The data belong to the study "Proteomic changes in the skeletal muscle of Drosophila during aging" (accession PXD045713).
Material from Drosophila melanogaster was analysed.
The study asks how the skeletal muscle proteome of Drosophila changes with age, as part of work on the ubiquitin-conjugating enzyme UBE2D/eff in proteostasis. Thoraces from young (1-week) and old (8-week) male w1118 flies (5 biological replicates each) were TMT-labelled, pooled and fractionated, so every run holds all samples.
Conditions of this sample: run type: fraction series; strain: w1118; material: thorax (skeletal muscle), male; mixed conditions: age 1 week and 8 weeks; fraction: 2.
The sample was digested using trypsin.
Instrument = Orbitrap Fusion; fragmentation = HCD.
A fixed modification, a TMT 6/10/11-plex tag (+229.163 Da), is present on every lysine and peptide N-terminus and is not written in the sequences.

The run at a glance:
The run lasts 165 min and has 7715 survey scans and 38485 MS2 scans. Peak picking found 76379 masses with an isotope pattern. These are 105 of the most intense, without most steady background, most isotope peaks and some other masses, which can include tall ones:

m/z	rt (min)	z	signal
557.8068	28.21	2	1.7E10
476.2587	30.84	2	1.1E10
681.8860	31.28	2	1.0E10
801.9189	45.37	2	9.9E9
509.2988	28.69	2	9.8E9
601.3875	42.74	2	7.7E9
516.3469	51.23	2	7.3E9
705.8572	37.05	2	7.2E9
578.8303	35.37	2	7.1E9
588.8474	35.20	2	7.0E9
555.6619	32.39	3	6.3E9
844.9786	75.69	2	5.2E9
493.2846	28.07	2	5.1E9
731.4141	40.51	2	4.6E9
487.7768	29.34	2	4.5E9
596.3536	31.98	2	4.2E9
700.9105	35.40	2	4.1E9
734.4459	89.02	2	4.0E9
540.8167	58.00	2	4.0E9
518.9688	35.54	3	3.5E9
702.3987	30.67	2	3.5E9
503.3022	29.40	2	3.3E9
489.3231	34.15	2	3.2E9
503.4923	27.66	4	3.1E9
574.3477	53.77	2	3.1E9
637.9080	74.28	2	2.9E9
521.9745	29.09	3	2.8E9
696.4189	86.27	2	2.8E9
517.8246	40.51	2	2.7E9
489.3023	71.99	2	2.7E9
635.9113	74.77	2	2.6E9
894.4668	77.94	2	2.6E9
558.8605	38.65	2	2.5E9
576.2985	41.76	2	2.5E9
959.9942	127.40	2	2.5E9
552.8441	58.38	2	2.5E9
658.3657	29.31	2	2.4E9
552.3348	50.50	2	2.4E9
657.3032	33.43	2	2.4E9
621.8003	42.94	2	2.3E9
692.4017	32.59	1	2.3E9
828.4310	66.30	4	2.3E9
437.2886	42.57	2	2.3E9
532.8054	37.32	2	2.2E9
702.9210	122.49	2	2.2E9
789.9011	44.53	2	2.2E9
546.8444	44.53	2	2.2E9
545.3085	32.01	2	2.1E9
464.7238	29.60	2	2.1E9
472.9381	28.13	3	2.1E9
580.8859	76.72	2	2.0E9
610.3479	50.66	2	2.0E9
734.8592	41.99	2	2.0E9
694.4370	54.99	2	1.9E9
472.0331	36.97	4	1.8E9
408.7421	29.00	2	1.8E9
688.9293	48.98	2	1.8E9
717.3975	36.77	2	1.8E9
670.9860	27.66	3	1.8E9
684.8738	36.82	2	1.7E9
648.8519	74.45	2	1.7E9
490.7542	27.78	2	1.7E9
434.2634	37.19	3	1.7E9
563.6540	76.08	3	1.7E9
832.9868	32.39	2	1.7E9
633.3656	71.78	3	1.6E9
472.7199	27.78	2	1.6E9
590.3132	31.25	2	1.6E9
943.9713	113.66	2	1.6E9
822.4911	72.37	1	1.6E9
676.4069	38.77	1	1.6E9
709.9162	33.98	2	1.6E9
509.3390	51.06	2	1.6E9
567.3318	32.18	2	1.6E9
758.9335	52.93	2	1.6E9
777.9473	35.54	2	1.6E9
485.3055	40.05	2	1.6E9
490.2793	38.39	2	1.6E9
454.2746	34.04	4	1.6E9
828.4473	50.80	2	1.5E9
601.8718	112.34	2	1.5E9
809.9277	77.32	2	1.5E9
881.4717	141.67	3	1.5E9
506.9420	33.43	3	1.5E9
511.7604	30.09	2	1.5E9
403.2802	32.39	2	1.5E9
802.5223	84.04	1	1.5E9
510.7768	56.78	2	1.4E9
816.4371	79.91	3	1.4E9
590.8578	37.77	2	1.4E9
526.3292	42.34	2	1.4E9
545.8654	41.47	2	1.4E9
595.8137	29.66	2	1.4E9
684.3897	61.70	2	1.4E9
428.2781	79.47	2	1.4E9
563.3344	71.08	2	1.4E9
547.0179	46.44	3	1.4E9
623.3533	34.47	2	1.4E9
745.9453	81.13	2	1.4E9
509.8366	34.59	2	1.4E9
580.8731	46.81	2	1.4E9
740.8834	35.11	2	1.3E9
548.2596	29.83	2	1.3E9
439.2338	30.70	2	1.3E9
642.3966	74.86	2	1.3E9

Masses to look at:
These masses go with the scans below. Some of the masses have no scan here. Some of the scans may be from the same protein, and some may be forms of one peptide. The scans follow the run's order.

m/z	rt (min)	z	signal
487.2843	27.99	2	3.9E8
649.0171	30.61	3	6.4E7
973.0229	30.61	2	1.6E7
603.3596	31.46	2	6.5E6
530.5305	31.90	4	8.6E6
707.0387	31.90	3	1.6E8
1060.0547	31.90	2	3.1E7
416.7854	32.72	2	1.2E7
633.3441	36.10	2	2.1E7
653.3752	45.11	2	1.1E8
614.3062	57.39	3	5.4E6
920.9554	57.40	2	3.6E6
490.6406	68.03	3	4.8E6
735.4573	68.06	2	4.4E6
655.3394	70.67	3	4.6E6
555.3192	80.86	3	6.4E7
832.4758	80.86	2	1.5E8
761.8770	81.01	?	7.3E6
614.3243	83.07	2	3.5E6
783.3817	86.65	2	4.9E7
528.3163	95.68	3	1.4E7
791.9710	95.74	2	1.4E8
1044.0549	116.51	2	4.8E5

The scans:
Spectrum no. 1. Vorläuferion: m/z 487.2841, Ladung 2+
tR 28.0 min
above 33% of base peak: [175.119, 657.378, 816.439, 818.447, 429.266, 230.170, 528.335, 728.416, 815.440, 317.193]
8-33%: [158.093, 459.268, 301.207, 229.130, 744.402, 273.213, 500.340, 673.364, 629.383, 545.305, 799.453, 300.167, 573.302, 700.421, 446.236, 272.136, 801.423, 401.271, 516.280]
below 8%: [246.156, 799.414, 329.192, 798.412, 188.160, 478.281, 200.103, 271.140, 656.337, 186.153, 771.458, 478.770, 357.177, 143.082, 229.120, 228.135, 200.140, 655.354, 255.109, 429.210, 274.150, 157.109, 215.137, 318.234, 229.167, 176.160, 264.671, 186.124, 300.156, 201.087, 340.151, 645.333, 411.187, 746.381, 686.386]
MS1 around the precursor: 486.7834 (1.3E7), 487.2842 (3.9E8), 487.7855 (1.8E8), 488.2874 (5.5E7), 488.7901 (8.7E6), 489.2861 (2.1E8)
What each peak is:
m/z 143.08: int. AA
m/z 157.11: y(1)-H2O
m/z 158.09: y(1)-NH3
m/z 175.12: y(1)
m/z 200.14: int. QV-CO
m/z 201.09: int. EA
m/z 228.14: int. QV
m/z 229.12: int. VE
m/z 229.13: y(2)-NH3
m/z 230.17: intact tag
m/z 246.16: y(2)
m/z 273.21: a(1)
m/z 300.16: int. VEA
m/z 300.17: y(3)-NH3
m/z 301.21: b(1)
m/z 317.19: y(3)
m/z 357.18: int. QVE
m/z 401.27: a(2)
m/z 429.21: y(4)-NH3
m/z 429.27: b(2)
m/z 446.24: y(4)
m/z 478.28: prec-H2O++
m/z 478.77: prec-NH3++
m/z 500.34: a(3)
m/z 528.34: b(3)
m/z 545.31: y(5)
m/z 629.38: a(4)
m/z 655.35: y(6)-H2O
m/z 656.34: y(6)-NH3
m/z 657.38: b(4)
m/z 673.36: y(6)
m/z 700.42: a(5)
m/z 728.42: b(5)
m/z 771.46: a(6)
m/z 799.45: b(6)
Candidate: AQVEAAR - 99%

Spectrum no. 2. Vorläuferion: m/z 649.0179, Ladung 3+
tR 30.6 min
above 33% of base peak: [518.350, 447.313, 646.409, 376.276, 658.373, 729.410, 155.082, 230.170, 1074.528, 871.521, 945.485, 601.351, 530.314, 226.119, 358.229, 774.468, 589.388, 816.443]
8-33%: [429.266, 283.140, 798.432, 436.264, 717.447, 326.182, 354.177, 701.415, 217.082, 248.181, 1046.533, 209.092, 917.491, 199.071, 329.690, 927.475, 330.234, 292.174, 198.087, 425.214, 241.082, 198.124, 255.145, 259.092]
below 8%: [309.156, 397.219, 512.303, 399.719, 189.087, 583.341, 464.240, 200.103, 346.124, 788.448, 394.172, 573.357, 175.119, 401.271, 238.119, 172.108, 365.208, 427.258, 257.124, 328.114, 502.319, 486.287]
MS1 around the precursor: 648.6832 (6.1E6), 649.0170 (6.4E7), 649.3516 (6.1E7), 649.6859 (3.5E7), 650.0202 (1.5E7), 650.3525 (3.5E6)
What each peak is:
m/z 155.08: int. PG
m/z 189.09: int. SE-CO
m/z 199.07: int. SE-H2O
m/z 200.10: int. AGA
m/z 217.08: int. SE
m/z 226.12: int. PGA
m/z 230.17: intact tag
m/z 241.08: int. EE-H2O
m/z 257.12: int. GAGA
m/z 259.09: int. EE
m/z 283.14: int. PGAG
m/z 328.11: int. SEE-H2O
m/z 330.23: a(1)
m/z 346.12: int. SEE
m/z 354.18: int. PGAGA
m/z 358.23: b(1)
m/z 376.28: y(1)
m/z 401.27: a(2)
m/z 425.21: int. PGAGAA
m/z 429.27: b(2)
m/z 436.26: y(8)++
m/z 447.31: y(2)
m/z 502.32: a(3)
m/z 512.30: b(3)-H2O
m/z 518.35: y(3)
m/z 530.31: b(3)
m/z 573.36: a(4)
m/z 583.34: b(4)-H2O
m/z 589.39: y(4)
m/z 601.35: b(4)
m/z 646.41: y(5)
m/z 658.37: b(5)
m/z 701.42: a(6)
m/z 717.45: y(6)
m/z 729.41: b(6)
m/z 774.47: y(7)
m/z 788.45: a(7)
m/z 798.43: b(7)-H2O
m/z 816.44: b(7)
m/z 871.52: y(8)
m/z 917.49: a(8)
m/z 927.48: b(8)-H2O
m/z 945.49: b(8)
m/z 1046.53: a(9)
m/z 1074.53: b(9)
Candidate: QATAGASEEPGAGAAAK - 99%

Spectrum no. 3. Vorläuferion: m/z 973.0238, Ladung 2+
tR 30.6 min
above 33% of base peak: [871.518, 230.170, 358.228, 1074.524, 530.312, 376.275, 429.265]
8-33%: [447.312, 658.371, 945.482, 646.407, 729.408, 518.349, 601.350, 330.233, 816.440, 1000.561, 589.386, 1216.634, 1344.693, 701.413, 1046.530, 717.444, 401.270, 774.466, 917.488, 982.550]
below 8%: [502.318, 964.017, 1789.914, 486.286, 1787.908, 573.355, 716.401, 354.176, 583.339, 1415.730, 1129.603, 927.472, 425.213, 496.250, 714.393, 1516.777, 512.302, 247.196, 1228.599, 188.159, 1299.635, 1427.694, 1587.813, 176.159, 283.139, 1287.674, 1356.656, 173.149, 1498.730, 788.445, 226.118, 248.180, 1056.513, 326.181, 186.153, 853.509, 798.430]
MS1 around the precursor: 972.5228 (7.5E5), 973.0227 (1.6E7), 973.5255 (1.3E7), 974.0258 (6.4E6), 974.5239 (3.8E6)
Same neutral mass as scan 2, in a different charge state and at about the same time. Recurring here: that scan's y(1), y(2), y(3), y(4), y(5), y(6), y(7) and y(8).
What each peak is:
m/z 226.12: int. PGA
m/z 230.17: intact tag
m/z 283.14: int. PGAG
m/z 330.23: a(1)
m/z 354.18: int. PGAGA
m/z 358.23: b(1)
m/z 376.28: y(1)
m/z 401.27: a(2)
m/z 425.21: int. PGAGAA
m/z 429.27: b(2)
m/z 447.31: y(2)
m/z 502.32: a(3)
m/z 512.30: b(3)-H2O
m/z 518.35: y(3)
m/z 530.31: b(3)
m/z 573.36: a(4)
m/z 583.34: b(4)-H2O
m/z 589.39: y(4)
m/z 601.35: b(4)
m/z 646.41: y(5)
m/z 658.37: b(5)
m/z 701.41: a(6)
m/z 717.44: y(6)
m/z 729.41: b(6)
m/z 774.47: y(7)
m/z 788.45: a(7)
m/z 798.43: b(7)-H2O
m/z 816.44: b(7)
m/z 871.52: y(8)
m/z 917.49: a(8)
m/z 927.47: b(8)-H2O
m/z 945.48: b(8)
m/z 964.02: prec-H2O++
m/z 982.55: y(9)-H2O
m/z 1000.56: y(9)
m/z 1046.53: a(9)
m/z 1056.51: b(9)-H2O
m/z 1074.52: b(9)
m/z 1129.60: y(10)
m/z 1216.63: y(11)
m/z 1228.60: b(11)
m/z 1287.67: y(12)
m/z 1299.64: b(12)
m/z 1344.69: y(13)
m/z 1356.66: b(13)
m/z 1415.73: y(14)
m/z 1427.69: b(14)
m/z 1498.73: b(15)
m/z 1516.78: y(15)
m/z 1587.81: y(16)
Candidate: QATAGASEEPGAGAAAK - 99%

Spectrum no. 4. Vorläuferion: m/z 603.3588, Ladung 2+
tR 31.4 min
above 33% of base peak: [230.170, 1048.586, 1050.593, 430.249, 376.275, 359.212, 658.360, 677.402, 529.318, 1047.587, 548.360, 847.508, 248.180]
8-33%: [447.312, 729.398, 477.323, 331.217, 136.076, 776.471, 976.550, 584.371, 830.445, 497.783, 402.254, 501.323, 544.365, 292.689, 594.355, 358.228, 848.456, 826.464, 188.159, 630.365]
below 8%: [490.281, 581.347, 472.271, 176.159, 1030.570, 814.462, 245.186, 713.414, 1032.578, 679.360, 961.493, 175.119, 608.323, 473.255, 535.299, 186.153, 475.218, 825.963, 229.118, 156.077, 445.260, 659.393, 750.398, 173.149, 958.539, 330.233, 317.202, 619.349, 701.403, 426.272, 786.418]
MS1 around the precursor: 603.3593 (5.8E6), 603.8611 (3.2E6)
What each peak is:
m/z 229.12: int. VE
m/z 230.17: intact tag
m/z 331.22: a(1)
m/z 359.21: b(1)
m/z 376.28: y(1)
m/z 402.25: a(2)
m/z 430.25: b(2)
m/z 477.32: y(2)
m/z 501.32: a(3)
m/z 529.32: b(3)
m/z 548.36: y(3)
m/z 594.36: prec-H2O++
m/z 630.37: a(4)
m/z 658.36: b(4)
m/z 659.39: y(4)-H2O
m/z 677.40: y(4)
m/z 701.40: a(5)
m/z 729.40: b(5)
m/z 776.47: y(5)
m/z 830.45: b(6)
m/z 847.51: y(6)
Candidate: EAVEATK - 99%

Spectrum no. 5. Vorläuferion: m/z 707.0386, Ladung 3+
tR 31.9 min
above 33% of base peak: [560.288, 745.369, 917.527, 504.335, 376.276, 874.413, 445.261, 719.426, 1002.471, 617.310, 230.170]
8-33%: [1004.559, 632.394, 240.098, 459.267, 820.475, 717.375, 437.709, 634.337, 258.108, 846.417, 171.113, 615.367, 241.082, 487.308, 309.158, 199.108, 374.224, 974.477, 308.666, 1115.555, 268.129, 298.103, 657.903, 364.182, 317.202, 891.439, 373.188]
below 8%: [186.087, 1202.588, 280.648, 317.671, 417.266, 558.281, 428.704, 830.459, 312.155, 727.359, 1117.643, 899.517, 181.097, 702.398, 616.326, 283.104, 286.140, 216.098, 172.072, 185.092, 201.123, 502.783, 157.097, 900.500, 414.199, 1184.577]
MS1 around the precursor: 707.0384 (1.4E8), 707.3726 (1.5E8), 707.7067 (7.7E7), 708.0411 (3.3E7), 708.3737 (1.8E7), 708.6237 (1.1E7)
What each peak is:
m/z 157.10: int. SP-CO
m/z 171.11: int. PT-CO
m/z 181.10: int. PT-H2O
m/z 185.09: int. SP
m/z 186.09: int. GQ
m/z 199.11: int. PT
m/z 201.12: int. LS
m/z 216.10: int. SQ
m/z 230.17: intact tag
m/z 240.10: int. QE-H2O
m/z 258.11: int. QE
m/z 268.13: int. SPT-H2O
m/z 286.14: int. SPT
m/z 317.20: b(1)
m/z 374.22: b(2)
m/z 376.28: y(1)
m/z 414.20: int. PTSQ
m/z 417.27: a(3)
m/z 445.26: b(3)
m/z 459.27: y(6)++
m/z 487.31: y(2)-NH3
m/z 502.78: y(7)++
m/z 504.34: y(2)
m/z 560.29: b(4)
m/z 615.37: y(3)-NH3
m/z 617.31: b(5)
m/z 632.39: y(3)
m/z 702.40: y(4)-NH3
m/z 717.38: a(6)
m/z 719.43: y(4)
m/z 727.36: b(6)-H2O
m/z 745.37: b(6)
m/z 820.48: y(5)
m/z 846.42: a(7)
m/z 874.41: b(7)
m/z 899.52: y(6)-H2O
m/z 900.50: y(6)-NH3
m/z 917.53: y(6)
m/z 974.48: a(8)
m/z 1002.47: b(8)
m/z 1004.56: y(7)
m/z 1115.56: b(9)
m/z 1117.64: y(8)
m/z 1184.58: b(10)-H2O
m/z 1202.59: b(10)
Candidate: SGADGQEQLSPTSQQK - 99%

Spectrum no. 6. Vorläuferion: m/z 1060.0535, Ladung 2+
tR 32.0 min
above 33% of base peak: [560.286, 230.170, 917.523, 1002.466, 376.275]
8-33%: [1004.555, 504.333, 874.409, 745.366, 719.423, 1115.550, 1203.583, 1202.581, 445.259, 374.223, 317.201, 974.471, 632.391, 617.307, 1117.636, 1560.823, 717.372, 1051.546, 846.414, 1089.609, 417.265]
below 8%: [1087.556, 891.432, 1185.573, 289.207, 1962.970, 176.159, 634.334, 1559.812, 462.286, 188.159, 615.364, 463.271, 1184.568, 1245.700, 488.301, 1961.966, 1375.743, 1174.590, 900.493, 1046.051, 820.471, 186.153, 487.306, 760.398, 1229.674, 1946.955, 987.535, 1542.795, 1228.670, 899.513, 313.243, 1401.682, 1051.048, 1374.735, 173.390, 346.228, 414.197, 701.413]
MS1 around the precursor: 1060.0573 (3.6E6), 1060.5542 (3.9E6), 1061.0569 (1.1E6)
The same neutral mass as scan 5, in a different charge state and at about the same time. The peaks in common include scan 5's y(1), y(2), y(3), y(4), y(5), y(6), y(7) and y(8).
What each peak is:
m/z 230.17: intact tag
m/z 289.21: a(1)
m/z 317.20: b(1)
m/z 346.23: a(2)
m/z 374.22: b(2)
m/z 376.28: y(1)
m/z 414.20: int. PTSQ
m/z 417.27: a(3)
m/z 445.26: b(3)
m/z 487.31: y(2)-NH3
m/z 504.33: y(2)
m/z 560.29: b(4)
m/z 615.36: y(3)-NH3
m/z 617.31: b(5)
m/z 632.39: y(3)
m/z 701.41: y(4)-H2O
m/z 717.37: a(6)
m/z 719.42: y(4)
m/z 745.37: b(6)
m/z 820.47: y(5)
m/z 846.41: a(7)
m/z 874.41: b(7)
m/z 899.51: y(6)-H2O
m/z 900.49: y(6)-NH3
m/z 917.52: y(6)
m/z 974.47: a(8)
m/z 987.54: y(7)-NH3
m/z 1002.47: b(8)
m/z 1004.56: y(7)
m/z 1051.05: prec-H2O++
m/z 1051.55: prec-NH3++
m/z 1087.56: a(9)
m/z 1115.55: b(9)
m/z 1117.64: y(8)
m/z 1174.59: a(10)
m/z 1184.57: b(10)-H2O
m/z 1185.57: b(10)-H2O iso1
m/z 1202.58: b(10)
m/z 1203.58: b(10) iso1
m/z 1228.67: y(9)-NH3
m/z 1229.67: y(9)-NH3 iso1
m/z 1245.70: y(9)
m/z 1374.74: y(10)
m/z 1542.80: y(12)-NH3
m/z 1559.81: y(12)
m/z 1560.82: y(12) iso1
Candidate: SGADGQEQLSPTSQQK - 99%

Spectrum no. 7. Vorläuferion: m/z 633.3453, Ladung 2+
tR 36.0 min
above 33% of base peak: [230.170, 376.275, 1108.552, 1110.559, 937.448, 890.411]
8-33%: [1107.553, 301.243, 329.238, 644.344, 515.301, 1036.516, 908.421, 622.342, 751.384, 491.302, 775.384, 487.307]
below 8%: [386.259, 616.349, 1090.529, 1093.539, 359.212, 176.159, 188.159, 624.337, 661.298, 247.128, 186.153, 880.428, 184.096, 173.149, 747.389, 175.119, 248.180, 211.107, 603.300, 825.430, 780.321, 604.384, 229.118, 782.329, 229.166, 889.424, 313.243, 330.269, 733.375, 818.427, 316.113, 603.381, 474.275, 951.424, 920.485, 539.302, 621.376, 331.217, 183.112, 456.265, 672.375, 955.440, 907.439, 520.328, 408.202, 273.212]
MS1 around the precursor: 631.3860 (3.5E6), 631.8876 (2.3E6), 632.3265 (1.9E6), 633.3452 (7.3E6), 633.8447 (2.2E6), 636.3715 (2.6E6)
What each peak is:
m/z 230.17: intact tag
m/z 301.24: a(1)
m/z 316.11: int. GEE
m/z 329.24: b(1)
m/z 376.28: y(1)
m/z 386.26: b(2)
m/z 474.28: y(2)-NH3
m/z 487.31: a(3)
m/z 491.30: y(2)
m/z 515.30: b(3)
m/z 616.35: a(4)
m/z 622.34: y(3)
m/z 624.34: prec-H2O++
m/z 644.34: b(4)
m/z 733.38: y(4)-H2O
m/z 747.39: a(5)
m/z 751.38: y(4)
m/z 775.38: b(5)
m/z 880.43: y(5)
m/z 890.41: b(6)
m/z 937.45: y(6)
Candidate: VGEEMDK - 99%

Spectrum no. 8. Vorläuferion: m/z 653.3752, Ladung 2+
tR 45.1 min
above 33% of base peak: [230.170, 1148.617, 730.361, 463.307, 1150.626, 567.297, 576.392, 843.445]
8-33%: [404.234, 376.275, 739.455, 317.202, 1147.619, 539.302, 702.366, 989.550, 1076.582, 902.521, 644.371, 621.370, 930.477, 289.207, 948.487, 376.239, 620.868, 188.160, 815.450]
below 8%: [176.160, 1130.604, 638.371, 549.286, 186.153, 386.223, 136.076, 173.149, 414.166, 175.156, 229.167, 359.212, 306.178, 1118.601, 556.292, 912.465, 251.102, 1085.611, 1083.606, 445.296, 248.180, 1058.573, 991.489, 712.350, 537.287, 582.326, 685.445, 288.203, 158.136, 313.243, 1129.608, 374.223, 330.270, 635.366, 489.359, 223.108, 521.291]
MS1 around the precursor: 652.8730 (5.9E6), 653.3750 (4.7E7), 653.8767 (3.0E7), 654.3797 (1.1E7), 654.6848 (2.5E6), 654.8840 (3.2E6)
What each peak is:
m/z 136.08: immonium Y
m/z 223.11: int. SY-CO
m/z 230.17: intact tag
m/z 251.10: int. SY
m/z 289.21: a(1)
m/z 317.20: b(1)
m/z 376.24: a(2)
m/z 376.28: y(1)
m/z 386.22: b(2)-H2O
m/z 404.23: b(2)
m/z 414.17: int. SYY
m/z 445.30: y(2)-H2O
m/z 463.31: y(2)
m/z 539.30: a(3)
m/z 549.29: b(3)-H2O
m/z 567.30: b(3)
m/z 576.39: y(3)
m/z 644.37: prec-H2O++
m/z 702.37: a(4)
m/z 712.35: b(4)-H2O
m/z 730.36: b(4)
m/z 739.46: y(4)
m/z 815.45: a(5)
m/z 843.45: b(5)
m/z 902.52: y(5)
m/z 912.47: b(6)-H2O
m/z 930.48: b(6)
m/z 989.55: y(6)
Candidate: SSYYLSK - 99%

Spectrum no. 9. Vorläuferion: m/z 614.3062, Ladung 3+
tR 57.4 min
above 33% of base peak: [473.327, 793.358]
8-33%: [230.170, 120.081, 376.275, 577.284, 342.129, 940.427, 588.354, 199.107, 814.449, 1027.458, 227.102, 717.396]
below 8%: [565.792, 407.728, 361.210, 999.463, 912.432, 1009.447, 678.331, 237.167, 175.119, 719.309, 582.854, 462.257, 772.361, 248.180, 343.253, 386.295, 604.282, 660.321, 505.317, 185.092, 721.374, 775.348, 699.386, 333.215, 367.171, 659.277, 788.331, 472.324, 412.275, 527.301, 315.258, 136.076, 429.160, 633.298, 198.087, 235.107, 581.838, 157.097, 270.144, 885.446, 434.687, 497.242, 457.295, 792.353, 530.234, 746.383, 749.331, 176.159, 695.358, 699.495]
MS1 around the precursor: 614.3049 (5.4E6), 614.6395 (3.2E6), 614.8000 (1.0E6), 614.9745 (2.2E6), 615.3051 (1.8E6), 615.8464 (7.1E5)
What each peak is:
m/z 120.08: immonium F
m/z 157.10: int. SP-CO
m/z 185.09: int. SP
m/z 199.11: int. PE-CO
m/z 227.10: int. PE
m/z 230.17: intact tag
m/z 235.11: int. FS
m/z 237.17: y(2)++
m/z 333.22: a(1)
m/z 342.13: int. PED
m/z 361.21: b(1)
m/z 376.28: y(1)
m/z 407.73: y(5)++
m/z 429.16: int. SPED
m/z 462.26: b(2)
m/z 473.33: y(2)
m/z 577.28: b(3)
m/z 588.35: y(3)
m/z 660.32: b(4)-H2O
m/z 678.33: b(4)
m/z 699.39: y(4)-H2O
m/z 717.40: y(4)
m/z 775.35: b(5)-H2O
m/z 793.36: b(5)
m/z 814.45: y(5)
m/z 912.43: a(6)
m/z 940.43: b(6)
m/z 999.46: a(7)
m/z 1009.45: b(7)-H2O
m/z 1027.46: b(7)
Candidate: MTDTDFSPEDPK - 99%

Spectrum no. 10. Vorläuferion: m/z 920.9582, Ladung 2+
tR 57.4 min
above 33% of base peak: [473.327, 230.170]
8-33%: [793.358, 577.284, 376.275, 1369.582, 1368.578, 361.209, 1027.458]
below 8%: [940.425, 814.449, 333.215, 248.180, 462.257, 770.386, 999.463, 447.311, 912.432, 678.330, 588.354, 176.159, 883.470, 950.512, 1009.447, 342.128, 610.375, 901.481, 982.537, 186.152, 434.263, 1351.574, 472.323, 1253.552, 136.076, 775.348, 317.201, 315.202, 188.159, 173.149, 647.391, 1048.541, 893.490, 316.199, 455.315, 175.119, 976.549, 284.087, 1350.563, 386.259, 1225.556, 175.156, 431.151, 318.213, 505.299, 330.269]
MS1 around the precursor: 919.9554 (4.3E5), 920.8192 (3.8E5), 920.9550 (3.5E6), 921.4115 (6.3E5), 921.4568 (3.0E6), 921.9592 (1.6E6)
Same neutral mass as scan 9, at another charge and at about the same time. Shared peaks include that scan's b(4), b(5), b(6), b(7), y(1), y(2), y(3) and y(5).
What each peak is:
m/z 230.17: intact tag
m/z 333.22: a(1)
m/z 342.13: int. PED
m/z 361.21: b(1)
m/z 376.28: y(1)
m/z 434.26: a(2)
m/z 455.32: y(2)-H2O
m/z 462.26: b(2)
m/z 473.33: y(2)
m/z 577.28: b(3)
m/z 588.35: y(3)
m/z 678.33: b(4)
m/z 775.35: b(5)-H2O
m/z 793.36: b(5)
m/z 814.45: y(5)
m/z 883.47: y(6)-H2O
m/z 901.48: y(6)
m/z 912.43: prec-NH3++
m/z 940.43: b(6)
m/z 999.46: a(7)
m/z 1009.45: b(7)-H2O
m/z 1027.46: b(7)
m/z 1048.54: y(7)
m/z 1225.56: a(9)
m/z 1253.55: b(9)
m/z 1350.56: b(10)-H2O
m/z 1351.57: b(10)-H2O iso1
m/z 1368.58: b(10)
m/z 1369.58: b(10) iso1
Candidate: MTDTDFSPEDPK - 99%

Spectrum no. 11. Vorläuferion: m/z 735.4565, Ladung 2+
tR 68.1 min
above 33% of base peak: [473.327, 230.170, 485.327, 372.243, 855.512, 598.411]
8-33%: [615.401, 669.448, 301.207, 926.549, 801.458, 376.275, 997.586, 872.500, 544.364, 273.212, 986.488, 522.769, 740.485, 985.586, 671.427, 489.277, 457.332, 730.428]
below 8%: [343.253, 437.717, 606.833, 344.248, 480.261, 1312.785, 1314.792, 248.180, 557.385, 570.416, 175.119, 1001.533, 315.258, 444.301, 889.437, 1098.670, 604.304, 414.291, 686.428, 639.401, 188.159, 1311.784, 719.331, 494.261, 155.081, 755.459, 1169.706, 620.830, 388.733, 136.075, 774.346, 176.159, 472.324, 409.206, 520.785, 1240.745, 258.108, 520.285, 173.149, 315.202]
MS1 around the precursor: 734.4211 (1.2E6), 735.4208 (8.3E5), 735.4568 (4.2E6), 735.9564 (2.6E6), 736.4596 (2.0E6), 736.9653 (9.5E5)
What each peak is:
m/z 230.17: intact tag
m/z 258.11: int. AAD
m/z 273.21: a(1)
m/z 301.21: b(1)
m/z 344.25: a(2)
m/z 372.24: b(2)
m/z 376.28: y(1)
m/z 457.33: a(3)
m/z 473.33: y(2)
m/z 485.33: b(3)
m/z 544.36: y(3)
m/z 570.42: a(4)
m/z 598.41: b(4)
m/z 615.40: y(4)
m/z 669.45: b(5)
m/z 730.43: y(5)
m/z 740.49: b(6)
m/z 801.46: y(6)
m/z 855.51: b(7)
m/z 872.50: y(7)
m/z 926.55: b(8)
m/z 985.59: y(8)
m/z 997.59: b(9)
m/z 1098.67: y(9)
m/z 1169.71: y(10)
Candidate: AALLAADAAPK - 99%

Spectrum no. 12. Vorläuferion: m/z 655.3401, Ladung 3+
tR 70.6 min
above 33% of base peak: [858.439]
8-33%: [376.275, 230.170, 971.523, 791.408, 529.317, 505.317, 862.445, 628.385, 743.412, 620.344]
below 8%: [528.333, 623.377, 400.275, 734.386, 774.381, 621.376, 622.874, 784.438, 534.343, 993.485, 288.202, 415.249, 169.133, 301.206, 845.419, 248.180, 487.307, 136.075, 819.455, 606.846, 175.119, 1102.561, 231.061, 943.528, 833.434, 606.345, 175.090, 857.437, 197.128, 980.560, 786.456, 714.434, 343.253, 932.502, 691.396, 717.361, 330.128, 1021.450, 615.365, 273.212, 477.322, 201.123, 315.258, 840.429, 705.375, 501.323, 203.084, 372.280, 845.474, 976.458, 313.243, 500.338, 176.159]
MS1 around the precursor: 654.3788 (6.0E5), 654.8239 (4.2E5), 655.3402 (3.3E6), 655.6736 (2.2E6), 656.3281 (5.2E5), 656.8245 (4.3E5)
What each peak is:
m/z 175.09: int. MA-CO
m/z 203.08: int. MA
m/z 230.17: intact tag
m/z 231.06: int. DD
m/z 273.21: a(1)
m/z 301.21: b(1)
m/z 330.13: int. VDD
m/z 372.28: a(2)
m/z 376.28: y(1)
m/z 400.28: b(2)
m/z 487.31: y(2)-H2O
m/z 501.32: a(3)
m/z 505.32: y(2)
m/z 529.32: b(3)
m/z 620.34: y(3)
m/z 628.39: b(4)
m/z 717.36: y(4)-NH3
m/z 734.39: y(4)
m/z 743.41: b(5)
m/z 774.38: y(5)-NH3
m/z 791.41: y(5)
m/z 840.43: b(6)-H2O
m/z 845.42: y(6)-NH3
m/z 858.44: b(6)
m/z 862.45: y(6)
m/z 943.53: a(7)
m/z 971.52: b(7)
m/z 976.46: y(7)-NH3
m/z 993.49: y(7)
m/z 1102.56: b(8)
Candidate: AVEVDDIMAGNDEK - 99%

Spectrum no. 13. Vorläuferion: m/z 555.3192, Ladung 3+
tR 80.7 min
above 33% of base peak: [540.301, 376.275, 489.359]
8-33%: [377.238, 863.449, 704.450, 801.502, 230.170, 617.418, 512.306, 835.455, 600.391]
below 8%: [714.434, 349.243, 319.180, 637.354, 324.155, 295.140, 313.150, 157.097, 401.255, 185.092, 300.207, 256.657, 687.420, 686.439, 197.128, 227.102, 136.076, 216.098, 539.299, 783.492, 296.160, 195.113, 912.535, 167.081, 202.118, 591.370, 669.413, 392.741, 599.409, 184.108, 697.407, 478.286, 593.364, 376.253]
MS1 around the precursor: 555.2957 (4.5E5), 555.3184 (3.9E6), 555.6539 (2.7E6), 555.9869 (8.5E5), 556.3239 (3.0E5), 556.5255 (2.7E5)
What each peak is:
m/z 136.08: immonium Y
m/z 157.10: int. PS-CO
m/z 167.08: int. PS-H2O
m/z 185.09: int. PS
m/z 195.11: int. PP
m/z 216.10: int. SQ
m/z 227.10: int. PE
m/z 230.17: intact tag
m/z 295.14: int. PSQ-H2O
m/z 313.15: int. PSQ
m/z 324.16: int. PPE
m/z 349.24: a(1)
m/z 376.28: y(1)
m/z 377.24: b(1)
m/z 392.74: y(5)-NH3++
m/z 401.26: y(5)++
m/z 489.36: y(2)
m/z 512.31: a(2)
m/z 540.30: b(2)
m/z 599.41: y(3)-H2O
m/z 600.39: y(3)-NH3
m/z 617.42: y(3)
m/z 637.35: b(3)
m/z 686.44: y(4)-H2O
m/z 687.42: y(4)-NH3
m/z 704.45: y(4)
m/z 783.49: y(5)-H2O
m/z 801.50: y(5)
m/z 835.46: a(5)
m/z 863.45: b(5)
m/z 912.54: y(6)-H2O
Candidate: FYPPEPSQLK - 99%

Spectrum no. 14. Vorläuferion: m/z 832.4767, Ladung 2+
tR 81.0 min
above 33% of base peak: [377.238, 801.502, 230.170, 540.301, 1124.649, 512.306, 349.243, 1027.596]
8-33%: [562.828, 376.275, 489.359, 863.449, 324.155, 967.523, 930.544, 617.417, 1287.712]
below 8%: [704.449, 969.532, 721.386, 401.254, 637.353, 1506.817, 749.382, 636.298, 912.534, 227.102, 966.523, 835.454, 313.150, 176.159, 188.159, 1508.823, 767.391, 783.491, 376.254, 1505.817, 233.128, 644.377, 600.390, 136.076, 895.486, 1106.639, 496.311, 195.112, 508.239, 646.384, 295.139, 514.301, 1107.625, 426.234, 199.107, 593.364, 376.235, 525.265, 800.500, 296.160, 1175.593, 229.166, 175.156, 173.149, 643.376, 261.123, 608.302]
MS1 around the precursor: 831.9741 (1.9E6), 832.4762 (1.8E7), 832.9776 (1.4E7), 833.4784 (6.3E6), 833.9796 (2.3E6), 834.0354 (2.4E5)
Same neutral mass as scan 13, at another charge and at about the same time. Shared peaks include that scan's b(3), b(5), y(1), y(2), y(3), y(4), y(5) and y(5)++.
What each peak is:
m/z 136.08: immonium Y
m/z 195.11: int. PP
m/z 199.11: int. PE-CO
m/z 227.10: int. PE
m/z 230.17: intact tag
m/z 233.13: int. YP-CO
m/z 261.12: int. YP
m/z 295.14: int. PSQ-H2O
m/z 313.15: int. PSQ
m/z 324.16: int. PPE
m/z 349.24: a(1)
m/z 376.28: y(1)
m/z 377.24: b(1)
m/z 401.25: y(5)++
m/z 426.23: int. PSQL
m/z 489.36: y(2)
m/z 508.24: int. PPEPS
m/z 512.31: a(2)
m/z 514.30: y(7)++
m/z 540.30: b(2)
m/z 562.83: y(8)++
m/z 600.39: y(3)-NH3
m/z 617.42: y(3)
m/z 636.30: int. PPEPSQ
m/z 637.35: b(3)
m/z 704.45: y(4)
m/z 783.49: y(5)-H2O
m/z 801.50: y(5)
m/z 835.45: a(5)
m/z 863.45: b(5)
m/z 912.53: y(6)-H2O
m/z 930.54: y(6)
m/z 1027.60: y(7)
m/z 1106.64: y(8)-H2O
m/z 1107.63: y(8)-NH3
m/z 1124.65: y(8)
m/z 1175.59: b(8)
m/z 1287.71: y(9)
Candidate: FYPPEPSQLK - 99%

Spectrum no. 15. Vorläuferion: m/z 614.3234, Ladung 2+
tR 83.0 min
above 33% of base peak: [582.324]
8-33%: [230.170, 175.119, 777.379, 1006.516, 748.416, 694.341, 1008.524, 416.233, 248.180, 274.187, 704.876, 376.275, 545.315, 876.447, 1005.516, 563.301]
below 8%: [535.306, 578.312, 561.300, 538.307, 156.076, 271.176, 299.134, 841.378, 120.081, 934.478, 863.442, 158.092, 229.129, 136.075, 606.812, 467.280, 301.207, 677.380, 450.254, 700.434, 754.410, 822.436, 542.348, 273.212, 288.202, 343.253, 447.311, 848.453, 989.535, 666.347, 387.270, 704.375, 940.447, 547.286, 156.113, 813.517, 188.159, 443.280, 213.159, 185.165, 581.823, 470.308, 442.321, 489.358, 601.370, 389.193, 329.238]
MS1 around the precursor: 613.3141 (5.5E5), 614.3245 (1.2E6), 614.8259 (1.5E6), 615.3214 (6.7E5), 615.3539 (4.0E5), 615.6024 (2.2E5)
What each peak is:
m/z 120.08: immonium F
m/z 158.09: y(1)-NH3
m/z 175.12: y(1)
m/z 230.17: intact tag
m/z 271.18: y(2)-NH3
m/z 273.21: a(1)
m/z 288.20: y(2)
m/z 301.21: b(1)
m/z 387.27: y(3)
m/z 416.23: b(2)
m/z 470.31: y(4)-CH4SO
m/z 535.31: a(3)
m/z 563.30: b(3)
m/z 582.32: prec-CH4SO++
m/z 666.35: a(4)
m/z 694.34: b(4)
m/z 748.42: y(6)-CH4SO
m/z 777.38: b(5)-CH4SO
m/z 841.38: b(5)
m/z 863.44: y(7)-CH4SO
m/z 876.45: b(6)-CH4SO
m/z 940.45: b(6)
m/z 989.54: b(7)-CH4SO
Candidate: ADFMM(ox)VLR - 95%; or ADFM(ox)MVLR - 5%

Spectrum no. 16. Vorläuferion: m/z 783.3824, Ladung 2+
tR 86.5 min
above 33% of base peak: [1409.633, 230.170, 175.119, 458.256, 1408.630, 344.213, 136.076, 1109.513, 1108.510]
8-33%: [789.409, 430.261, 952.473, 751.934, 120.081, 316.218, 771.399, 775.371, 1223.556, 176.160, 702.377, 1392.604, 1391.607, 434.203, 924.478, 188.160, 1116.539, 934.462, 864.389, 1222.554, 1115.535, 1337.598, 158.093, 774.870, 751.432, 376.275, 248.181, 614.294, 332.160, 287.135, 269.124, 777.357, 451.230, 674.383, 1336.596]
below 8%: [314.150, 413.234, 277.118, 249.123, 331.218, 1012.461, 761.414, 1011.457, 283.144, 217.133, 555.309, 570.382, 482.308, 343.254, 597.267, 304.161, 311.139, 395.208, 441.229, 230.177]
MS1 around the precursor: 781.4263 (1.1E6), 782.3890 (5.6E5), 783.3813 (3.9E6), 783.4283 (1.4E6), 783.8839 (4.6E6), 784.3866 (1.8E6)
What each peak is:
m/z 120.08: immonium F
m/z 136.08: immonium Y
m/z 158.09: y(1)-NH3
m/z 175.12: y(1)
m/z 230.17: intact tag
m/z 249.12: int. FE-CO
m/z 277.12: int. FE
m/z 283.14: int. YF-CO
m/z 287.14: y(2)-NH3
m/z 304.16: y(2)
m/z 311.14: int. YF
m/z 314.15: int. PFS-H2O
m/z 316.22: a(1)
m/z 332.16: int. PFS
m/z 344.21: b(1)
m/z 430.26: a(2)
m/z 434.20: y(3)-NH3
m/z 441.23: b(2)-NH3
m/z 451.23: y(3)
m/z 458.26: b(2)
m/z 555.31: b(3)
m/z 597.27: y(4)-NH3
m/z 614.29: y(4)
m/z 674.38: a(4)
m/z 702.38: b(4)
m/z 761.41: a(5)
m/z 771.40: b(5)-H2O
m/z 774.87: prec-NH3++
m/z 775.37: prec-NH3++ iso1
m/z 777.36: y(5)
m/z 789.41: b(5)
m/z 864.39: y(6)
m/z 924.48: a(6)
m/z 934.46: b(6)-H2O
m/z 952.47: b(6)
m/z 1011.46: y(7)
m/z 1012.46: y(7) iso1
m/z 1108.51: y(8)
m/z 1109.51: y(8) iso1
m/z 1115.54: b(7)
m/z 1116.54: b(7) iso1
m/z 1222.55: y(9)
m/z 1223.56: y(9) iso1
Candidate: NNPFSYYFER - 99%

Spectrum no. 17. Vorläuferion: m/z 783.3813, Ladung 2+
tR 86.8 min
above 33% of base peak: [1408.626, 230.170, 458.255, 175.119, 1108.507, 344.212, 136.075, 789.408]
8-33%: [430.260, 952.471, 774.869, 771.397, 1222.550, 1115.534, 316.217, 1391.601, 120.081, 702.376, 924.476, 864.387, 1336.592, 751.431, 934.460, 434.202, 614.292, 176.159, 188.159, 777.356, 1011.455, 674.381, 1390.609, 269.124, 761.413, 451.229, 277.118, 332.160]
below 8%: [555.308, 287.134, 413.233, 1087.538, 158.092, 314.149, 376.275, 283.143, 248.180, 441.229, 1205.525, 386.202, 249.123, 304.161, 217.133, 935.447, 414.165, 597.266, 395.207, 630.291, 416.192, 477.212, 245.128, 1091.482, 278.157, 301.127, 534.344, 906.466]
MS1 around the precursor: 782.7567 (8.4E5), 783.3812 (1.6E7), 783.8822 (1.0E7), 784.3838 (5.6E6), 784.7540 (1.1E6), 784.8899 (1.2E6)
Same precursor as scan 16 and at about the same time. The peaks in common include that scan's y(2), y(3), y(4), y(5), y(6), y(7), y(8) and y(9).
What each peak is:
m/z 120.08: immonium F
m/z 136.08: immonium Y
m/z 158.09: y(1)-NH3
m/z 175.12: y(1)
m/z 217.13: int. PF-CO
m/z 230.17: intact tag
m/z 245.13: int. PF
m/z 249.12: int. FE-CO
m/z 277.12: int. FE
m/z 287.13: y(2)-NH3
m/z 304.16: y(2)
m/z 314.15: int. PFS-H2O
m/z 316.22: a(1)
m/z 332.16: int. PFS
m/z 344.21: b(1)
m/z 414.17: int. SYY
m/z 430.26: a(2)
m/z 434.20: y(3)-NH3
m/z 441.23: b(2)-NH3
m/z 451.23: y(3)
m/z 458.26: b(2)
m/z 555.31: b(3)
m/z 597.27: y(4)-NH3
m/z 614.29: y(4)
m/z 674.38: a(4)
m/z 702.38: b(4)
m/z 761.41: a(5)
m/z 771.40: b(5)-H2O
m/z 774.87: prec-NH3++
m/z 777.36: y(5)
m/z 789.41: b(5)
m/z 864.39: y(6)
m/z 924.48: a(6)
m/z 934.46: b(6)-H2O
m/z 935.45: b(6)-NH3
m/z 952.47: b(6)
m/z 1011.46: y(7)
m/z 1087.54: a(7)
m/z 1091.48: y(8)-NH3
m/z 1108.51: y(8)
m/z 1115.53: b(7)
m/z 1205.53: y(9)-NH3
m/z 1222.55: y(9)
Candidate: NNPFSYYFER - 99%

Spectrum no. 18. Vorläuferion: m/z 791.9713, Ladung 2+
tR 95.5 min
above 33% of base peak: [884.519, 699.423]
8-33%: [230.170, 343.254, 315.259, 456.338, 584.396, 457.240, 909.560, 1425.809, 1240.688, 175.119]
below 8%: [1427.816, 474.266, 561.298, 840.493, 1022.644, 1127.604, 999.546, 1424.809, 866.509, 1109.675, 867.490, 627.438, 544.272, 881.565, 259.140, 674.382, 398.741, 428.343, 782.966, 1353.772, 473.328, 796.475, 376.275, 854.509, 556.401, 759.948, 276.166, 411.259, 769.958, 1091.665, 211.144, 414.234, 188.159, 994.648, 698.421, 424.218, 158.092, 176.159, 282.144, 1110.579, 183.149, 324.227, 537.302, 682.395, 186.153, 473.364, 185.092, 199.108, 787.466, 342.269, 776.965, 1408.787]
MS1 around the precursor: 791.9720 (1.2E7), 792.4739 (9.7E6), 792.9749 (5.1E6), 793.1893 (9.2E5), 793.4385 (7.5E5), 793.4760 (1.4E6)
What each peak is:
m/z 158.09: y(1)-NH3
m/z 175.12: y(1)
m/z 183.15: int. PL-CO
m/z 185.09: int. SP
m/z 199.11: int. PT
m/z 211.14: int. PL
m/z 230.17: intact tag
m/z 259.14: y(2)-NH3
m/z 276.17: y(2)
m/z 315.26: a(1)
m/z 324.23: int. PLL
m/z 343.25: b(1)
m/z 411.26: int. PLLS
m/z 428.34: a(2)
m/z 456.34: b(2)
m/z 457.24: y(4)-NH3
m/z 474.27: y(4)
m/z 544.27: y(5)-NH3
m/z 556.40: a(3)
m/z 561.30: y(5)
m/z 584.40: b(3)
m/z 674.38: y(6)
m/z 682.40: b(4)-NH3
m/z 699.42: b(4)
m/z 782.97: prec-H2O++
m/z 787.47: y(7)
m/z 796.48: b(5)
m/z 866.51: y(8)-H2O
m/z 867.49: y(8)-NH3
m/z 881.57: a(6)
m/z 884.52: y(8)
m/z 909.56: b(6)
m/z 994.65: a(7)
m/z 999.55: y(9)
m/z 1022.64: b(7)
m/z 1091.67: b(8)-H2O
m/z 1109.68: b(8)
m/z 1110.58: y(10)-NH3
m/z 1127.60: y(10)
m/z 1240.69: y(11)
Candidate: LLQDPLLSPTTR - 99%

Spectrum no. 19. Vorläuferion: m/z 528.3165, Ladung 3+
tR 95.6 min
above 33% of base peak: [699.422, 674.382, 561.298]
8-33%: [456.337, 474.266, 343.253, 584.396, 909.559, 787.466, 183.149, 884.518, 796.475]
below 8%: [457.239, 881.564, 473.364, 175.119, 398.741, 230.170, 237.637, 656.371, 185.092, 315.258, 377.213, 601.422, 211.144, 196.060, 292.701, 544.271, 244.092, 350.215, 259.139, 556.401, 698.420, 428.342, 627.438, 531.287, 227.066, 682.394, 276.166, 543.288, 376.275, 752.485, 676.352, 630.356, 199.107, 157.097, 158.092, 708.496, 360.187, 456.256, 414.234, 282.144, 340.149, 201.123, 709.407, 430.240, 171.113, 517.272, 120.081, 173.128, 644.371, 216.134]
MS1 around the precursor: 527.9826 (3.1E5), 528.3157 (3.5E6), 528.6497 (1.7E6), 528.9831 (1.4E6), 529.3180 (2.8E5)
The same neutral mass as scan 18, at another charge and at about the same time. The peaks in common include scan 18's b(6), y(1), y(2), y(4), y(5), y(6), y(7) and y(8).
What each peak is:
m/z 157.10: int. SP-CO
m/z 158.09: y(1)-NH3
m/z 171.11: int. PT-CO
m/z 173.13: int. LS-CO
m/z 175.12: y(1)
m/z 183.15: int. PL-CO
m/z 185.09: int. SP
m/z 199.11: int. PT
m/z 201.12: int. LS
m/z 211.14: int. PL
m/z 230.17: intact tag
m/z 237.64: y(4)++
m/z 244.09: int. QD
m/z 259.14: y(2)-NH3
m/z 276.17: y(2)
m/z 315.26: a(1)
m/z 343.25: b(1)
m/z 360.19: y(3)-NH3
m/z 377.21: y(3)
m/z 414.23: y(11)+++
m/z 428.34: a(2)
m/z 456.26: y(4)-H2O
m/z 456.34: b(2)
m/z 457.24: y(4)-NH3
m/z 474.27: y(4)
m/z 543.29: y(5)-H2O
m/z 544.27: y(5)-NH3
m/z 556.40: a(3)
m/z 561.30: y(5)
m/z 584.40: b(3)
m/z 656.37: y(6)-H2O
m/z 674.38: y(6)
m/z 682.39: b(4)-NH3
m/z 699.42: b(4)
m/z 787.47: y(7)
m/z 796.48: b(5)
m/z 881.56: a(6)
m/z 884.52: y(8)
m/z 909.56: b(6)
Candidate: LLQDPLLSPTTR - 99%

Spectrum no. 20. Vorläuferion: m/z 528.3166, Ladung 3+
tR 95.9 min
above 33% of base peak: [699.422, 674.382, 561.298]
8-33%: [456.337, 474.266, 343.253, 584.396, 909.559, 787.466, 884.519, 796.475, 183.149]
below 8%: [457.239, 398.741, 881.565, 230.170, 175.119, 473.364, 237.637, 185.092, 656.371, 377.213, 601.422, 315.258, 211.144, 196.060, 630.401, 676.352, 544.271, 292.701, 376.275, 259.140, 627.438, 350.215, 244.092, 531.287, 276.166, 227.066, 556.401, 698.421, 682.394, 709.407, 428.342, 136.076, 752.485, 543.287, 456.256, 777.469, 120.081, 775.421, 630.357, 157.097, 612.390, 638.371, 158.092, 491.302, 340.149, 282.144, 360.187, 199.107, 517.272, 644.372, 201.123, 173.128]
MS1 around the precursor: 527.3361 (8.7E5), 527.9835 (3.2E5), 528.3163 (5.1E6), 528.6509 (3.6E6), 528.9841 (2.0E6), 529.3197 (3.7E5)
The same neutral mass as scan 18, at another charge and at about the same time. Shared peaks include that scan's b(6), y(1), y(2), y(4), y(5), y(6), y(7) and y(8).
What each peak is:
m/z 157.10: int. SP-CO
m/z 158.09: y(1)-NH3
m/z 173.13: int. LS-CO
m/z 175.12: y(1)
m/z 183.15: int. PL-CO
m/z 185.09: int. SP
m/z 199.11: int. PT
m/z 201.12: int. LS
m/z 211.14: int. PL
m/z 230.17: intact tag
m/z 237.64: y(4)++
m/z 244.09: int. QD
m/z 259.14: y(2)-NH3
m/z 276.17: y(2)
m/z 315.26: a(1)
m/z 343.25: b(1)
m/z 360.19: y(3)-NH3
m/z 377.21: y(3)
m/z 428.34: a(2)
m/z 456.26: y(4)-H2O
m/z 456.34: b(2)
m/z 457.24: y(4)-NH3
m/z 474.27: y(4)
m/z 543.29: y(5)-H2O
m/z 544.27: y(5)-NH3
m/z 556.40: a(3)
m/z 561.30: y(5)
m/z 584.40: b(3)
m/z 656.37: y(6)-H2O
m/z 674.38: y(6)
m/z 682.39: b(4)-NH3
m/z 699.42: b(4)
m/z 787.47: y(7)
m/z 796.48: b(5)
m/z 881.57: a(6)
m/z 884.52: y(8)
m/z 909.56: b(6)
Candidate: LLQDPLLSPTTR - 99%

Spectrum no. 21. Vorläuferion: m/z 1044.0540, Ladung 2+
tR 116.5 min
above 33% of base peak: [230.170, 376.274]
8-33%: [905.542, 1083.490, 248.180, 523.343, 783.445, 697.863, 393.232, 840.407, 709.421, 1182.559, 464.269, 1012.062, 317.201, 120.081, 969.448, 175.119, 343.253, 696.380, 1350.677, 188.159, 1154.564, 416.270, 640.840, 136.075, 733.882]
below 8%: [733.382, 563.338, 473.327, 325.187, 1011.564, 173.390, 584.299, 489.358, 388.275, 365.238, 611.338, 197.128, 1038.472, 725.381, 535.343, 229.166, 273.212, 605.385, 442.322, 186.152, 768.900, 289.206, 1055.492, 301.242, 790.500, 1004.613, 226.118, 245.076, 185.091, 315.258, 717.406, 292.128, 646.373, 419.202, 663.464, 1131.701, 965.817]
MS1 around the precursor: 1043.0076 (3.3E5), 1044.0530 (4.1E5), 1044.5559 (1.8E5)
What each peak is:
m/z 120.08: immonium F
m/z 136.08: immonium Y
m/z 230.17: intact tag
m/z 365.24: a(1)
m/z 376.27: y(1)
m/z 393.23: b(1)
m/z 464.27: b(2)
m/z 523.34: y(2)
m/z 611.34: b(3)
m/z 709.42: y(3)
m/z 725.38: b(4)
m/z 840.41: b(5)
m/z 905.54: y(5)
m/z 969.45: b(6)
m/z 1004.61: y(6)
m/z 1055.49: a(7)
m/z 1083.49: b(7)
m/z 1154.56: a(8)
m/z 1182.56: b(8)
Candidate: YAFNDENVPVWFK - 99%

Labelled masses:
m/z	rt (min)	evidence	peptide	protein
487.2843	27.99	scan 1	AQVEAAR	LanA
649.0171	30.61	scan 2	QATAGASEEPGAGAAAK	l(2)tid
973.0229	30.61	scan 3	QATAGASEEPGAGAAAK	l(2)tid
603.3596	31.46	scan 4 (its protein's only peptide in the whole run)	EAVEATK	AT02829p (Q9VPM9) (rests on one peptide)
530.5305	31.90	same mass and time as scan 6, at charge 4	SGADGQEQLSPTSQQK	cora
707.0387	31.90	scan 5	SGADGQEQLSPTSQQK	cora
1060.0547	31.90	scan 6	SGADGQEQLSPTSQQK	cora
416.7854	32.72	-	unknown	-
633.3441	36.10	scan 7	VGEEMDK	Cyp6a17
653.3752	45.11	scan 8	SSYYLSK	Gpo1
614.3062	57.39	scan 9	MTDTDFSPEDPK	Cyp6a17
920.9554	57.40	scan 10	MTDTDFSPEDPK	Cyp6a17
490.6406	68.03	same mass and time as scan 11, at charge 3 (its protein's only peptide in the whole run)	AALLAADAAPK	CG13096 (rests on one peptide)
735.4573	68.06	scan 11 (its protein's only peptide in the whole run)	AALLAADAAPK	CG13096 (rests on one peptide)
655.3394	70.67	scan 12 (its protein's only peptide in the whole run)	AVEVDDIMAGNDEK	Snr1 (rests on one peptide)
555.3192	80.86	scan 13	FYPPEPSQLK	cora
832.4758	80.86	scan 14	FYPPEPSQLK	cora
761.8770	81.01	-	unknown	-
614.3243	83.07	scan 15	ADFMM(ox)VLR (site uncertain)	LanA
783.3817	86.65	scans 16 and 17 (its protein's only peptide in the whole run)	NNPFSYYFER	Sfp24Bb-RA (rests on one peptide)
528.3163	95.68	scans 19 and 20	LLQDPLLSPTTR	cora
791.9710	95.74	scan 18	LLQDPLLSPTTR	cora
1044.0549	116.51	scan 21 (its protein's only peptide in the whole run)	YAFNDENVPVWFK	dSpb1 (rests on one peptide)

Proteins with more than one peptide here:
- Scans 1 and 15: 2 peptides of Laminin subunit alpha (LanA, Q00174). These scans cover residues 1723-1730 and 2659-2665 of its 3712 residues.
- Scans 5, 6, 13, 14, 18, 19 and 20: 3 peptides of Protein 4.1 homolog (cora, Q9V8R9). These scans cover residues 110-119, 588-603 and 652-663 of its 1698 residues.
- Scans 7, 9 and 10: 2 peptides of Probable cytochrome P450 6a17 (Cyp6a17, Q9V770). These scans cover residues 151-157 and 376-387 of its 501 residues.